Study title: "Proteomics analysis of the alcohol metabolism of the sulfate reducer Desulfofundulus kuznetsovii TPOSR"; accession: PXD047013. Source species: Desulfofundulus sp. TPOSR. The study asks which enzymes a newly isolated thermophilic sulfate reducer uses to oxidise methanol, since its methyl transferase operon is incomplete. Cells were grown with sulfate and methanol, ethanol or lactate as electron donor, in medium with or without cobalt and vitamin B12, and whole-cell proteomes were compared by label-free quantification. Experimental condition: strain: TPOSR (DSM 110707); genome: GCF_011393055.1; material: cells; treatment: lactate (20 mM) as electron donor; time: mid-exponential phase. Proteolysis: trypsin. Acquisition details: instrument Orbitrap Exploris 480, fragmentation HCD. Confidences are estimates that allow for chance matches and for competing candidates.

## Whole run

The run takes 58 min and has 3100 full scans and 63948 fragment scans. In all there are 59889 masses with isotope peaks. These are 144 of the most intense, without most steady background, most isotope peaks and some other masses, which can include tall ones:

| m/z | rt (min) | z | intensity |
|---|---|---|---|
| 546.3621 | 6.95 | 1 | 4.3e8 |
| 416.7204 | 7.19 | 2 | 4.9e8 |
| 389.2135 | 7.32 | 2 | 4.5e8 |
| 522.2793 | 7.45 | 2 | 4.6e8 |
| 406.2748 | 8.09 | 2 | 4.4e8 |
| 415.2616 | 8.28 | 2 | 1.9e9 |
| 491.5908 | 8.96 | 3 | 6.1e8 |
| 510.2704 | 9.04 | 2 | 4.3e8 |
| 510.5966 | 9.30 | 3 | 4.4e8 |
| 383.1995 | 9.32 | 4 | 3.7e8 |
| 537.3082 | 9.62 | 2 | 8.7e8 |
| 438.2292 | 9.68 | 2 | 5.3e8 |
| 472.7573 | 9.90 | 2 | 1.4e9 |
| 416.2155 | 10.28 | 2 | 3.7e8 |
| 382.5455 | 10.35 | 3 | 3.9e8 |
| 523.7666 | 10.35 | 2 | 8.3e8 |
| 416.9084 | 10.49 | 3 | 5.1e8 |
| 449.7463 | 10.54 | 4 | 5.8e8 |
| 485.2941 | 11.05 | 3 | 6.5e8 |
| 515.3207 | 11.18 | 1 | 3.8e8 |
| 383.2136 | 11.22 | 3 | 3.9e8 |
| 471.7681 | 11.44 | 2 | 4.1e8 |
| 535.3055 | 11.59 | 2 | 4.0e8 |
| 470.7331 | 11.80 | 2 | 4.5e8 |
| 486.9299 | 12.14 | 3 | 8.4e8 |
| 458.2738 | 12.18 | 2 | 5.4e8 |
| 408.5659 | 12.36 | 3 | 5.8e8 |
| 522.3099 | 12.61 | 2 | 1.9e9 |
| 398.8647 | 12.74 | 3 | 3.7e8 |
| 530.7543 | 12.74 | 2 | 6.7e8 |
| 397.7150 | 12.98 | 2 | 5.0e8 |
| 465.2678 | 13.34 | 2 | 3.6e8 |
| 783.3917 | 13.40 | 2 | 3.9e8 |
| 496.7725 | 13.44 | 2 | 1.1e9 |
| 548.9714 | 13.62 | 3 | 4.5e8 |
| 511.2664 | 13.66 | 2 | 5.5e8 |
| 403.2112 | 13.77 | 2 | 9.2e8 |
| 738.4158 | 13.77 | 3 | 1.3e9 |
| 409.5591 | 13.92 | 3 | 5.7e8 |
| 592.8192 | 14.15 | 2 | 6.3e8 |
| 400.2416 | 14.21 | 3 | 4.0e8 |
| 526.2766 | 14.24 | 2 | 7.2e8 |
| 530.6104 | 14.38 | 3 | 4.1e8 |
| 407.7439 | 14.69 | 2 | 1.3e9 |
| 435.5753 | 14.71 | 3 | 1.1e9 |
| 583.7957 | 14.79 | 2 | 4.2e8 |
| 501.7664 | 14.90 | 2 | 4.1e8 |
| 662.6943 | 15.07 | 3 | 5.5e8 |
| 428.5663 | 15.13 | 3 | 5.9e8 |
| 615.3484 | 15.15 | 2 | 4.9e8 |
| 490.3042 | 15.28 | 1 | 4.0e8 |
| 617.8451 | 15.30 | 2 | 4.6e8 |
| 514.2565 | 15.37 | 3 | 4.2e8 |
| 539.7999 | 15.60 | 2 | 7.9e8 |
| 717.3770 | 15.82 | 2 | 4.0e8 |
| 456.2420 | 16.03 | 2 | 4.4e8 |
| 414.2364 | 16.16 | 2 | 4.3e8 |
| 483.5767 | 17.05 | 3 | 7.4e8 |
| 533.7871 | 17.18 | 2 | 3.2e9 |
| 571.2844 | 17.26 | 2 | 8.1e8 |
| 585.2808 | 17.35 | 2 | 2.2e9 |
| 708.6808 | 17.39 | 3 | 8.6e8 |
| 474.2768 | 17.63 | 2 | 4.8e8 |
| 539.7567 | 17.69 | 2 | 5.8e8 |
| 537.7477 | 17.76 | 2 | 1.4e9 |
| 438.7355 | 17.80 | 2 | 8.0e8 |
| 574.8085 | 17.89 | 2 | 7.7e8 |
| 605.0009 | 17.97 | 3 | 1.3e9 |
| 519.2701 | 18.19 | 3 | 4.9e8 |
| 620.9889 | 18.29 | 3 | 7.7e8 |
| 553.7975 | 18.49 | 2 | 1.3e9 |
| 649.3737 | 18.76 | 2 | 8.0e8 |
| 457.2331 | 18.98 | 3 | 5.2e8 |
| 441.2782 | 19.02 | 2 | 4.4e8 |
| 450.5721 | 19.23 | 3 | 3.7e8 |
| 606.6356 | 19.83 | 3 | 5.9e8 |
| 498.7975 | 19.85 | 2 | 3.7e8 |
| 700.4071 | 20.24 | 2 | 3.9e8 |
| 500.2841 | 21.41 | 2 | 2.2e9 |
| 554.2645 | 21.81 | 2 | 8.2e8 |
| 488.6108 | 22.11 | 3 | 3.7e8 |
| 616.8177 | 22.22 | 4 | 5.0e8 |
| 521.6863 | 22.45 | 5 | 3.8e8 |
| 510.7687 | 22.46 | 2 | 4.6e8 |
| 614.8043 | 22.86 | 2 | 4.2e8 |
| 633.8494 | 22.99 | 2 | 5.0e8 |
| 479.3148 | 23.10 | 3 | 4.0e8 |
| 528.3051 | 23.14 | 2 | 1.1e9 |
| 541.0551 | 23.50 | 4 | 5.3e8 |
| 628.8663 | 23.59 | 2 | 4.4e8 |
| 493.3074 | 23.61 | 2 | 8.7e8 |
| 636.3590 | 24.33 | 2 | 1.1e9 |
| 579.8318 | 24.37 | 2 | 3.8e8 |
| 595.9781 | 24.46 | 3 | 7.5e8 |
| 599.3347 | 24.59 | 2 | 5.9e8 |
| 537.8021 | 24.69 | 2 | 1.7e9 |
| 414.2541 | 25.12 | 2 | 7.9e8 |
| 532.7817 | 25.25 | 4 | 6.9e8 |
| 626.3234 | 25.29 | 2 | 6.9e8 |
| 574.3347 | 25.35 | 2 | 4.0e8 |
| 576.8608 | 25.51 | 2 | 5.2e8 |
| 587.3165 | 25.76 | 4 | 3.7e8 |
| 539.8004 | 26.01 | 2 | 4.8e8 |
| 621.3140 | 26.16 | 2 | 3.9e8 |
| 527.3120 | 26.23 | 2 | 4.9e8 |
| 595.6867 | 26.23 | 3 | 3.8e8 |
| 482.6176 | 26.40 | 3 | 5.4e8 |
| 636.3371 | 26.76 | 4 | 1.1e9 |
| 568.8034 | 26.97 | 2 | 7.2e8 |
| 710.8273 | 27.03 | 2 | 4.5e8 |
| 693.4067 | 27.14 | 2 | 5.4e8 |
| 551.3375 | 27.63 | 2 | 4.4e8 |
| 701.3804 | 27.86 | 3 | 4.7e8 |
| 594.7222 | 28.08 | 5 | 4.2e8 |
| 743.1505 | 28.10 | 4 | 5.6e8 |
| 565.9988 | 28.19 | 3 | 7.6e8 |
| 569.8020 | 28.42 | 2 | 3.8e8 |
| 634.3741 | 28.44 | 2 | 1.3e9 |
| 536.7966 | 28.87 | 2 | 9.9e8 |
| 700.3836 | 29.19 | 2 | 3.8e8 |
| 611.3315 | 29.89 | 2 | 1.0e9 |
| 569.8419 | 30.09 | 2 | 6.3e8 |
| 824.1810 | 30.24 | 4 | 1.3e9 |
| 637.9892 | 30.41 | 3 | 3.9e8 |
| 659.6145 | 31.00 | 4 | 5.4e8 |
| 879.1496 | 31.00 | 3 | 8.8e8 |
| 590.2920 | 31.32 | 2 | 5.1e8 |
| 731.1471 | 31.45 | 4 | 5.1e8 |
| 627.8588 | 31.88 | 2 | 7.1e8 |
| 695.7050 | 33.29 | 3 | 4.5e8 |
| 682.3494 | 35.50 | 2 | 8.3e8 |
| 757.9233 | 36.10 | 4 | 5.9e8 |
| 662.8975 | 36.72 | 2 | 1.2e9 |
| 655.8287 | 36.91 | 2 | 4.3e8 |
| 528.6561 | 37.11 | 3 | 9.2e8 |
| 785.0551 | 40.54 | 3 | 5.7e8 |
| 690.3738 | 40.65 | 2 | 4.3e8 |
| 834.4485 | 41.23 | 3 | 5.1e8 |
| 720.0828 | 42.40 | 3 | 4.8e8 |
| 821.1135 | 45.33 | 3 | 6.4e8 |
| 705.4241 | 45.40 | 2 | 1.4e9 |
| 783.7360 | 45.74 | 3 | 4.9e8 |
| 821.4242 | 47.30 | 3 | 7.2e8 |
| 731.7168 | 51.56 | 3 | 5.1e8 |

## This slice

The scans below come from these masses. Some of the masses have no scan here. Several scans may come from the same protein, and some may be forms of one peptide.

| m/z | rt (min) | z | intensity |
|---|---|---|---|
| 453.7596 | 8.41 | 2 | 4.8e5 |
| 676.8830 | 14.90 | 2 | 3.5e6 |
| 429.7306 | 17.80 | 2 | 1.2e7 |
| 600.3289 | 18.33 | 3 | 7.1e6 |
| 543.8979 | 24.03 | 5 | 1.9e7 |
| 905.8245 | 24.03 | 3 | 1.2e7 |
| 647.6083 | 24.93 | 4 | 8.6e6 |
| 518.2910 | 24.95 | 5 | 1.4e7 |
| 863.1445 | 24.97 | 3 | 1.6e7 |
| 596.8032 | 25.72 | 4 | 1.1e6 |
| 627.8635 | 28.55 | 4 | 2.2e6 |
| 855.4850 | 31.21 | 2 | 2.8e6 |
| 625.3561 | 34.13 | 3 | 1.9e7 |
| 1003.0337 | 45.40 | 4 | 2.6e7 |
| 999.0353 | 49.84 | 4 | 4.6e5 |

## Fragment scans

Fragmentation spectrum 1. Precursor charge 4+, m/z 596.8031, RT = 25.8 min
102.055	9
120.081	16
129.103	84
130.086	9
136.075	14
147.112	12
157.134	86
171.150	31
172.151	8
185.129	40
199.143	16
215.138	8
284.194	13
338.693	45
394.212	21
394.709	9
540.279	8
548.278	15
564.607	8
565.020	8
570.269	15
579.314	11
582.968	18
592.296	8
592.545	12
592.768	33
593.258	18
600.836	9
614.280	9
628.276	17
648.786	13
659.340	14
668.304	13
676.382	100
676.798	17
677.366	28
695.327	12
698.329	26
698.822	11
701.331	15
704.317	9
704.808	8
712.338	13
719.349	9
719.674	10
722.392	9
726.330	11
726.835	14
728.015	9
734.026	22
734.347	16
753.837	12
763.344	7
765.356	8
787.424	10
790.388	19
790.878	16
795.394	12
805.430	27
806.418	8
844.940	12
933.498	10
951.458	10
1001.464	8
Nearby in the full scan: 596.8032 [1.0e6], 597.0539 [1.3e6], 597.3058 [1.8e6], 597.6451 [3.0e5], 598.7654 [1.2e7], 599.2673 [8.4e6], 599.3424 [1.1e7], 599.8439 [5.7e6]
Call: AIVVDSPTTFDAPVKEPERFK, carrying a calcium ion in place of two protons (+37.947 Da) at an undetermined site [0.40] or something unlisted [0.60]
Assigned peaks: 102.055 = imm. E; 120.081 = imm. F; 129.103 = y1-H2O; 130.086 = y1-NH3; 147.112 = y1; 157.134 = a2; 171.150 = VV-CO internal; 172.151 = VV-CO internal iso1; 185.129 = b2; 199.143 = VV internal; 284.194 = b3; 338.693 = y5++; 394.212 = y6-H2O++; 579.314 = y4; 592.296 = precursor-H2O++++; 592.545 = precursor-NH3++++; 600.836 = y10++; 659.340 = y5-NH3; 676.382 = y5; 734.026 = y19+++; 787.424 = y6-H2O; 790.388 = b15++; 795.394 = precursor+++; 805.430 = y6; 933.498 = y7; 1001.464 = y17++

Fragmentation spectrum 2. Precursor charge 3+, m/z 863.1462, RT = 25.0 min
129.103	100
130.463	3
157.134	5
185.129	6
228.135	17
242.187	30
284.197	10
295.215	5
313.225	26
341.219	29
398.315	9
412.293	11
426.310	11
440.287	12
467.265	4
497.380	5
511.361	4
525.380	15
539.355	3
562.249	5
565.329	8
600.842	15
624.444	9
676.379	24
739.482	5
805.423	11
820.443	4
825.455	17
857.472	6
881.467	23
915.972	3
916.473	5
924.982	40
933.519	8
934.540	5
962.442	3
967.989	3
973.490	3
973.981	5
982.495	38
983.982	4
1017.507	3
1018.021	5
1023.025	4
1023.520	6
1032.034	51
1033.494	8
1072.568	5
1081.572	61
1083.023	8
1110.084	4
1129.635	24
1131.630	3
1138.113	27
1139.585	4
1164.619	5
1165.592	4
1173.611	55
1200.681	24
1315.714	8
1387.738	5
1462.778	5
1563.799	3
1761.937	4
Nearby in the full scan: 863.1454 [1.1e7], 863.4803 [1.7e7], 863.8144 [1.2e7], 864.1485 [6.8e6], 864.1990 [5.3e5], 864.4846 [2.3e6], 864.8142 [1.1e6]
Call: IKAIVVDSPTTFDAPVKEPERFK [0.99]
Assigned peaks: 129.103 = y1-H2O; 157.134 = AI-CO internal; 185.129 = AI internal; 242.187 = b2; 284.197 = AIV internal; 295.215 = b3-H2O; 313.225 = b3; 398.315 = a4; 412.293 = KAIV internal; 426.310 = b4; 467.265 = y7++; 497.380 = a5; 525.380 = b5; 562.249 = PTTFD internal; 565.329 = y9++; 600.842 = y10++; 624.444 = b6; 676.379 = y5; 739.482 = b7; 805.423 = y6; 825.455 = y22+++; 857.472 = precursor-NH3+++; 881.467 = y15++; 915.972 = y16-H2O++; 916.473 = y16-H2O++ iso1; 924.982 = y16++; 933.519 = y7; 973.490 = y17-H2O++; 973.981 = y17-NH3++; 982.495 = y17++; 1023.025 = y18-H2O++; 1023.520 = y18-NH3++; 1032.034 = y18++; 1072.568 = y19-H2O++; 1081.572 = y19++; 1129.635 = y9; 1138.113 = y20++; 1164.619 = y21-H2O++; 1173.611 = y21++; 1200.681 = y10; 1315.714 = y11; 1387.738 = b13; 1462.778 = y12; 1563.799 = y13; 1761.937 = y15

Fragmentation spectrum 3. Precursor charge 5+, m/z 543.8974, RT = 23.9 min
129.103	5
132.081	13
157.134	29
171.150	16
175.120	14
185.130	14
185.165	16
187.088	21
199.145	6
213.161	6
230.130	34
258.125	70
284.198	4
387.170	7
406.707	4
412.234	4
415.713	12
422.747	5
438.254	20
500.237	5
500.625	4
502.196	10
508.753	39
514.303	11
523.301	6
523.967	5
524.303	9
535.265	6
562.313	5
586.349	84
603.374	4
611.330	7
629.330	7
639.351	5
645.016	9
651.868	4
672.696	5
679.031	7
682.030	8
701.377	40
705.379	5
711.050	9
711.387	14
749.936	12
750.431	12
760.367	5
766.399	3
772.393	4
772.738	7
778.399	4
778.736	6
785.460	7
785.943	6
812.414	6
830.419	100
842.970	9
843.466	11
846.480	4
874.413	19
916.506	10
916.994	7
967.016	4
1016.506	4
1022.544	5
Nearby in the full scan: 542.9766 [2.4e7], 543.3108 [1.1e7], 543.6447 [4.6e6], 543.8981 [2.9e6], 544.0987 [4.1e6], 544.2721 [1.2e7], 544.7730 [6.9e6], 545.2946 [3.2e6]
Call: AIVVDSPTTFDAPVKEPERFKAAAR [0.99]
Assigned peaks: 157.134 = a2; 175.120 = y1; 185.130 = b2; 284.198 = b3; 514.303 = y9-H2O++; 523.301 = y9++; 523.967 = y14+++; 524.303 = y14+++ iso1; 562.313 = y15+++; 611.330 = y16+++; 645.016 = y17+++; 651.868 = y11++; 711.050 = y19+++; 711.387 = y19+++ iso1; 749.936 = y13++; 750.431 = y13++ iso1; 778.399 = y21+++; 778.736 = y21+++ iso1; 785.460 = y14++; 842.970 = y15++; 843.466 = y15++ iso1; 916.506 = y16++; 967.016 = y17++

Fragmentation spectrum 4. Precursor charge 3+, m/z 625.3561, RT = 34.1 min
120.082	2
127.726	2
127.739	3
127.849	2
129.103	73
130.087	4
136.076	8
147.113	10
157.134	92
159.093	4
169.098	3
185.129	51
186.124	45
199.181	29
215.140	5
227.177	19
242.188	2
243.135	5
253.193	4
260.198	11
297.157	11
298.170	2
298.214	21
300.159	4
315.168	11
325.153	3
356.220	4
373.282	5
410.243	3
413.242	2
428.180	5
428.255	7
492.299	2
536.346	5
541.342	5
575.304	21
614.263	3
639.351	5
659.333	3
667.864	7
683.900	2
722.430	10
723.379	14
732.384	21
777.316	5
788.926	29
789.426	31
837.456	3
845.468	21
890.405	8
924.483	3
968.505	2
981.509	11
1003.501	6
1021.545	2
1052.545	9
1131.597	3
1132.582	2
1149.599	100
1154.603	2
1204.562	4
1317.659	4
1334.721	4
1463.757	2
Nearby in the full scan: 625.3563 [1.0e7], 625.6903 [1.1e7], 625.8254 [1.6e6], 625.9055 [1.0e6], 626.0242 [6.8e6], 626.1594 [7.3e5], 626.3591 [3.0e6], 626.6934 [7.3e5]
Call: AIILEGKPAGSDWYLLK [0.99]
Assigned peaks: 129.103 = y1-H2O; 130.087 = y1-NH3; 136.076 = imm. Y; 147.113 = y1; 157.134 = a2; 159.093 = imm. W; 169.098 = PA internal; 185.129 = b2; 186.124 = GK internal; 199.181 = II-CO internal; 215.140 = LE-CO internal; 227.177 = II internal; 242.188 = y2-H2O; 243.135 = LE internal; 260.198 = y2; 297.157 = EGK-H2O internal; 298.214 = b3; 300.159 = LEG internal; 315.168 = EGK internal; 356.220 = ILE internal; 373.282 = y3; 413.242 = ILEG internal; 428.180 = PAGSD internal; 428.255 = LEGK internal; 536.346 = y4; 575.304 = y10++; 614.263 = PAGSDW internal; 639.351 = y11++; 667.864 = y12++; 722.430 = y5; 723.379 = y13-H2O++; 732.384 = y13++; 788.926 = y14++; 789.426 = y14++ iso1; 837.456 = y6; 845.468 = y15++; 924.483 = y7; 981.509 = y8; 1052.545 = y9; 1131.597 = y10-H2O; 1132.582 = y10-NH3; 1149.599 = y10; 1334.721 = y12; 1463.757 = y13

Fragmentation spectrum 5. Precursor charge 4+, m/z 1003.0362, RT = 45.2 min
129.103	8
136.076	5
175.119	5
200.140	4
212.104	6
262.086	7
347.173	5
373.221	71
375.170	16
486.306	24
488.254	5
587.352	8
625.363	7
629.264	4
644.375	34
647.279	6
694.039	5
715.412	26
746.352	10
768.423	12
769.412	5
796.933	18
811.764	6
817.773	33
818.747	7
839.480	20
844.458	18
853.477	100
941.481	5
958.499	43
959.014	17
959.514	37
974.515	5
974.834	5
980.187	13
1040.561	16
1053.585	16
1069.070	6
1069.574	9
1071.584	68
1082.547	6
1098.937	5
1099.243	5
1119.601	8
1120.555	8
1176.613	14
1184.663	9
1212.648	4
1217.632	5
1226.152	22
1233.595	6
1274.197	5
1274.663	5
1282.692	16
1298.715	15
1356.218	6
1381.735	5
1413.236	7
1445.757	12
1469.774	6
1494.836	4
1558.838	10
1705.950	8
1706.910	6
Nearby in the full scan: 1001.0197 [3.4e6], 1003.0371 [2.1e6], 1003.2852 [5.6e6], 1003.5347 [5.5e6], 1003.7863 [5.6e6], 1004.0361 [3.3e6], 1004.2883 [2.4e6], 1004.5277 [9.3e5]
Call: KFADILKNHPVTGQGLPNYGTNVLM[Oxidation]NVINEAGTLPTR [0.90]
Assigned peaks: 136.076 = imm. Y; 175.119 = y1; 373.221 = y3; 375.170 = PNY internal; 486.306 = y4; 488.254 = LPNY internal; 587.352 = y5; 644.375 = y6; 647.279 = PNYGTN internal; 715.412 = y7; 844.458 = y8; 941.481 = y9-NH3; 958.499 = y9; 980.187 = b27+++; 1071.584 = y10; 1469.774 = b27++

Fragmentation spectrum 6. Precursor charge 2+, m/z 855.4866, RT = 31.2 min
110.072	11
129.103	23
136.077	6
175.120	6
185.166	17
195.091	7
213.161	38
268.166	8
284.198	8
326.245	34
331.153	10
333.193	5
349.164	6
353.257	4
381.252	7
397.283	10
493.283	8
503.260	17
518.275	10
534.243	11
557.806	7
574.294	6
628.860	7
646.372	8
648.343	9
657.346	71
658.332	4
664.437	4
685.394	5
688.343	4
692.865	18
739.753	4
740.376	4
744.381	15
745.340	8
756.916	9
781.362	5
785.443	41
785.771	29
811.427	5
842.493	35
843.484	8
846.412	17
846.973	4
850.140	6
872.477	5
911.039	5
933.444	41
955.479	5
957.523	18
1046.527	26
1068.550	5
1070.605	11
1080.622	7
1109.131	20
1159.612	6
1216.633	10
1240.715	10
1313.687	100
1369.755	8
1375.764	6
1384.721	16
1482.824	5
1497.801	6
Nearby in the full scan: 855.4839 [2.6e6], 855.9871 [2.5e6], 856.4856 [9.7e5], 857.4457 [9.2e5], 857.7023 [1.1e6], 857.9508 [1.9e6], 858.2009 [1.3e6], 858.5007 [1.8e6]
Call: LVIAPGLLSGTNAPSSGR [0.99]
Assigned peaks: 175.120 = y1; 185.166 = a2; 213.161 = b2; 268.166 = PGL internal; 284.198 = VIA internal; 326.245 = b3; 381.252 = VIAP internal; 397.283 = b4; 503.260 = y5; 574.294 = y6; 648.343 = y14-H2O++; 657.346 = y14++; 664.437 = b7; 688.343 = y7; 692.865 = y15++; 846.412 = y9; 846.973 = precursor-NH3++; 933.444 = y10; 1046.527 = y11; 1159.612 = y12; 1216.633 = y13; 1313.687 = y14; 1384.721 = y15; 1497.801 = y16

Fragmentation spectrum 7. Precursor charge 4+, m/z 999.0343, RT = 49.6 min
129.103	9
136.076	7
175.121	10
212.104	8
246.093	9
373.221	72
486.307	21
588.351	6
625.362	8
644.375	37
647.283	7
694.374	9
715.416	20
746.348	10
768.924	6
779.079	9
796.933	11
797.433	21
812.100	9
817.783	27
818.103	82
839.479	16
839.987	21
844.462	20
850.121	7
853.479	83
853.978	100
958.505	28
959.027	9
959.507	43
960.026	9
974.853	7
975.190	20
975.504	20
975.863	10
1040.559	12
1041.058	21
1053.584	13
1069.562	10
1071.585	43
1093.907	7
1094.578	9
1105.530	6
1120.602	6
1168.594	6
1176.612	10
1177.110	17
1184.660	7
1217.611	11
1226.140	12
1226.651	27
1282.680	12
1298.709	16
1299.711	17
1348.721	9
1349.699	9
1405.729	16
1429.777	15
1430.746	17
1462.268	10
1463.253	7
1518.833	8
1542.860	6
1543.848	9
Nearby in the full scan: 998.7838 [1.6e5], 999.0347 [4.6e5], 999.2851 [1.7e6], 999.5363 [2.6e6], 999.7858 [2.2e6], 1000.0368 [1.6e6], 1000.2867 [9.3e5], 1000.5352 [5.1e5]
Compared with scan 5, this peptide measures about 16.01 Da lighter. Recurring here: that scan's y1, y3, y4, y6, y7, y8, y9 and y10. Moved by the same mass, divided by the ion's charge: scan 5's b27+++ to 974.853.
Call: KFADILKNHPVTGQGLPNYGTNVLMNVINEAGTLPTR [0.60] or something unlisted [0.40]
Assigned peaks: 136.076 = imm. Y; 175.121 = y1; 373.221 = y3; 486.307 = y4; 644.375 = y6; 647.283 = PNYGTN internal; 715.416 = y7; 844.462 = y8; 958.505 = y9; 974.853 = b27+++; 975.190 = b27+++ iso1; 1053.584 = y10-H2O; 1071.585 = y10

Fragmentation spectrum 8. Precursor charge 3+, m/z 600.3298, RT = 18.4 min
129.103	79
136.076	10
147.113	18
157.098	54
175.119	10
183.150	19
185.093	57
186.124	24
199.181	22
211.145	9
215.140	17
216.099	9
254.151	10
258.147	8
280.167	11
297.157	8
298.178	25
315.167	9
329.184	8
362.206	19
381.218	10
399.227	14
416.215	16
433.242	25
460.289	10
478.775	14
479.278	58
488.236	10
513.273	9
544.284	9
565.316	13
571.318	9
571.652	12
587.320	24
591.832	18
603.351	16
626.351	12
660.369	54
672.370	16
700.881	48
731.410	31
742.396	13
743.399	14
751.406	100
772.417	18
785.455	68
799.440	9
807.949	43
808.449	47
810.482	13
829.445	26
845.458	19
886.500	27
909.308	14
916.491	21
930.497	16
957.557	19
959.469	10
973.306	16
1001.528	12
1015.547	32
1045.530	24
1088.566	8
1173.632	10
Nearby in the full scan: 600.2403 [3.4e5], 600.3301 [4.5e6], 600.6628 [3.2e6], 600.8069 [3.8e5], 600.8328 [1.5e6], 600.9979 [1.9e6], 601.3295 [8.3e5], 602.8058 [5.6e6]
Call: SPLTGGIKEANAGGIASQK [0.99]
Assigned peaks: 129.103 = y1-H2O; 147.113 = y1; 157.098 = a2; 183.150 = PL-CO internal; 185.093 = b2; 211.145 = PL internal; 215.140 = LT internal; 216.099 = SQ internal; 258.147 = y2-NH3; 280.167 = b3-H2O; 298.178 = b3; 329.184 = KEA internal; 362.206 = y3; 381.218 = b4-H2O; 399.227 = b4; 416.215 = y4-NH3; 433.242 = y4; 513.273 = b6; 571.318 = y18+++; 571.652 = y18+++ iso1; 587.320 = y12++; 603.351 = y6; 626.351 = b7; 660.369 = y7; 672.370 = y14++; 700.881 = y15++; 731.410 = y8; 742.396 = y16-H2O++; 751.406 = y16++; 799.440 = y17-NH3++; 807.949 = y17++; 808.449 = y17++ iso1; 845.458 = y9; 916.491 = y10; 1045.530 = y11; 1173.632 = y12

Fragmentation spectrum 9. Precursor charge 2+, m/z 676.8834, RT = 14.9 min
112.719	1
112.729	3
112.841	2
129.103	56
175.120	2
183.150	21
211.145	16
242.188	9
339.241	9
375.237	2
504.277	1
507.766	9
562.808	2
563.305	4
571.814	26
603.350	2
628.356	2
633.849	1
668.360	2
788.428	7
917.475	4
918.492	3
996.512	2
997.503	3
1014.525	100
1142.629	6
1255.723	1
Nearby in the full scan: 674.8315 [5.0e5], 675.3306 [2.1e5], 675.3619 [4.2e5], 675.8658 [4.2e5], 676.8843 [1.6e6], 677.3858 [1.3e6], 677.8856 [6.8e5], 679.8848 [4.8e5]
Call: PLKPEGQVELSR [0.99]
Assigned peaks: 175.120 = y1; 183.150 = a2; 211.145 = b2; 242.188 = LK internal; 339.241 = b3; 375.237 = y3; 504.277 = y4; 507.766 = y9++; 562.808 = y10-H2O++; 563.305 = y10-NH3++; 571.814 = y10++; 603.350 = y5; 628.356 = y11++; 788.428 = y7; 917.475 = y8; 996.512 = y9-H2O; 997.503 = y9-NH3; 1014.525 = y9; 1142.629 = y10

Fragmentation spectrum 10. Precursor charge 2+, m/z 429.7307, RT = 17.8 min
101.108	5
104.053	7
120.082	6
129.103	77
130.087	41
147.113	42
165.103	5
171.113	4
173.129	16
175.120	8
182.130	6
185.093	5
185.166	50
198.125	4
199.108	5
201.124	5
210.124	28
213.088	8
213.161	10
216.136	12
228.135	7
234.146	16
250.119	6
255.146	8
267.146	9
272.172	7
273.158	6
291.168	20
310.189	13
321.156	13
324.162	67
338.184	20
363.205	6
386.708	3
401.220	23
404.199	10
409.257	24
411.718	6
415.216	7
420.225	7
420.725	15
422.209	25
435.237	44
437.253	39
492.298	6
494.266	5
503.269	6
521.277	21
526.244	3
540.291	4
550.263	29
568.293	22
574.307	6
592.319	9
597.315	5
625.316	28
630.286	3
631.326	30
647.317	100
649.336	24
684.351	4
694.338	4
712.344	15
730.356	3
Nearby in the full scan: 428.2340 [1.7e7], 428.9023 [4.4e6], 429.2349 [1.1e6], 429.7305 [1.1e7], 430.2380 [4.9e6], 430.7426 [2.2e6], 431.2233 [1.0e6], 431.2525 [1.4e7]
Call: no peptide assigned

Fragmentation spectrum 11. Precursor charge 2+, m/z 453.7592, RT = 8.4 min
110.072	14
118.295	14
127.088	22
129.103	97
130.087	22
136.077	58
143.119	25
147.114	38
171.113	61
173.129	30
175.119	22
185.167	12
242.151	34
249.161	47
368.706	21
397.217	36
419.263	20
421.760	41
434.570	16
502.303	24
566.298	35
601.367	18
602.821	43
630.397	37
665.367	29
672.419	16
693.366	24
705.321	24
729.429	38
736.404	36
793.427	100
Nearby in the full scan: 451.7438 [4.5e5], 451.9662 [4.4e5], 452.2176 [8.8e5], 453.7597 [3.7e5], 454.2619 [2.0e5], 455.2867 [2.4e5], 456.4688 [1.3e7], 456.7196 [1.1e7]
Call: LGAVM[Oxidation]GSKK [0.99]
Assigned peaks: 129.103 = y1-H2O; 130.087 = y1-NH3; 143.119 = a2; 147.114 = y1; 171.113 = b2; 242.151 = b3; 368.706 = y7++; 397.217 = y8++; 419.263 = y4; 421.760 = precursor-CH4SO++; 502.303 = y5-CH4SO; 566.298 = y5; 601.367 = y6-CH4SO; 665.367 = y6; 729.429 = y8-CH4SO; 736.404 = y7; 793.427 = y8

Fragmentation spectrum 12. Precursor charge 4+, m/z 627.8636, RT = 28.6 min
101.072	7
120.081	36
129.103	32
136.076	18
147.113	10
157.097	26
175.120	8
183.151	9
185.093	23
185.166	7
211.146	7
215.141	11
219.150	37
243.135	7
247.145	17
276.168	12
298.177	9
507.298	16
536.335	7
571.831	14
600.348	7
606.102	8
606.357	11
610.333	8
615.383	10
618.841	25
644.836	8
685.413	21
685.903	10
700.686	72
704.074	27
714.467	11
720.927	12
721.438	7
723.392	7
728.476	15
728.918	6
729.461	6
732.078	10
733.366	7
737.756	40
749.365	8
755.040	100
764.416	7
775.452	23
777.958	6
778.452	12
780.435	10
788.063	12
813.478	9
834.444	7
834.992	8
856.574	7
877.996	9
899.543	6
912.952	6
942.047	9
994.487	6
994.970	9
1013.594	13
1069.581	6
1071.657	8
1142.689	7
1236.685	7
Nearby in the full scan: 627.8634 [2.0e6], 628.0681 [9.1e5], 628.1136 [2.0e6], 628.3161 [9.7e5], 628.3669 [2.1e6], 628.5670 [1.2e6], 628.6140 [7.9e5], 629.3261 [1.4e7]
Relative to scan 8, the neutral mass is about 709.46 Da heavier. Recurring here: that scan's b2, b3 and y1. Moved by the same mass, divided by the ion's charge: that scan's y3 to 1071.657 (y10 here), y4 to 1142.689 (y11 here), y12++ to 942.047 (y19++ here).
Call: SPLTGGIKEANAGGIASQKLANLGIK [0.99]
Assigned peaks: 101.072 = imm. Q; 129.103 = y1-H2O; 147.113 = y1; 157.097 = a2; 185.093 = b2; 298.177 = b3; 536.335 = y10++; 606.102 = y25++++; 606.357 = y25++++ iso1; 615.383 = y6; 685.413 = y14++; 704.074 = y22+++; 720.927 = y15++; 728.476 = y7; 737.756 = y23+++; 775.452 = y24+++; 777.958 = y16++; 813.478 = y17++; 856.574 = y8; 877.996 = y18++; 942.047 = y19++; 1071.657 = y10; 1142.689 = y11

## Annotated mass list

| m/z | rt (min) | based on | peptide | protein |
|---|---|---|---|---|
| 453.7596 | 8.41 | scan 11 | LGAVM[Oxidation]GSKK | Aldehyde:ferredoxin oxidoreductase (A0A1M6EA57) |
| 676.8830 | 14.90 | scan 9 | PLKPEGQVELSR | a variant or close relative of Aldehyde:ferredoxin oxidoreductase (A0A1M6EA57) |
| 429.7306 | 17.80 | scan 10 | unknown | - |
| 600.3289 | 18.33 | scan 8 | SPLTGGIKEANAGGIASQK | Aldehyde:ferredoxin oxidoreductase (A0A1M6EA57) |
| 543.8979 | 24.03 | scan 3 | AIVVDSPTTFDAPVKEPERFKAAAR | Aldehyde:ferredoxin oxidoreductase (A0A1M6EA57) |
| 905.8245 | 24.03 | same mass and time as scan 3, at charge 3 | AIVVDSPTTFDAPVKEPERFKAAAR | Aldehyde:ferredoxin oxidoreductase (A0A1M6EA57) |
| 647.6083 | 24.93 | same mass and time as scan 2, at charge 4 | IKAIVVDSPTTFDAPVKEPERFK | Aldehyde:ferredoxin oxidoreductase (A0A1M6EA57) |
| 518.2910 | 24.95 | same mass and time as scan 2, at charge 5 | IKAIVVDSPTTFDAPVKEPERFK | Aldehyde:ferredoxin oxidoreductase (A0A1M6EA57) |
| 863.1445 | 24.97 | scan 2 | IKAIVVDSPTTFDAPVKEPERFK | Aldehyde:ferredoxin oxidoreductase (A0A1M6EA57) |
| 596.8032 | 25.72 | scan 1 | AIVVDSPTTFDAPVKEPERFK with a calcium ion in place of two protons (+37.947 Da); the site is not settled (only a guess) | Aldehyde:ferredoxin oxidoreductase (A0A1M6EA57), if the peptide is right |
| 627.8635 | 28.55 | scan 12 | SPLTGGIKEANAGGIASQKLANLGIK | Aldehyde:ferredoxin oxidoreductase (A0A1M6EA57) |
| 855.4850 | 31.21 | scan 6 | LVIAPGLLSGTNAPSSGR | Aldehyde:ferredoxin oxidoreductase (A0A1M6EA57) |
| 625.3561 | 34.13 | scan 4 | AIILEGKPAGSDWYLLK | Aldehyde:ferredoxin oxidoreductase (A0A1M6EA57) |
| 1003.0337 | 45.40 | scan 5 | KFADILKNHPVTGQGLPNYGTNVLM[Oxidation]NVINEAGTLPTR | a variant or close relative of Aldehyde:ferredoxin oxidoreductase (A0A1M6EA57) |
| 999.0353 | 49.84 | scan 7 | KFADILKNHPVTGQGLPNYGTNVLMNVINEAGTLPTR (uncertain) | a variant or close relative of Aldehyde:ferredoxin oxidoreductase (A0A1M6EA57), if the peptide is right |

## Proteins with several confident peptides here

- Scans 2, 3, 4, 5, 6, 8, 9, 11 and 12: 9 peptides of Aldehyde:ferredoxin oxidoreductase (SAMN02745219_01163, A0A1M6EA57, Desulfofundulus thermosubterraneus) or of its close relatives. Scans 1 and 7 may belong here too.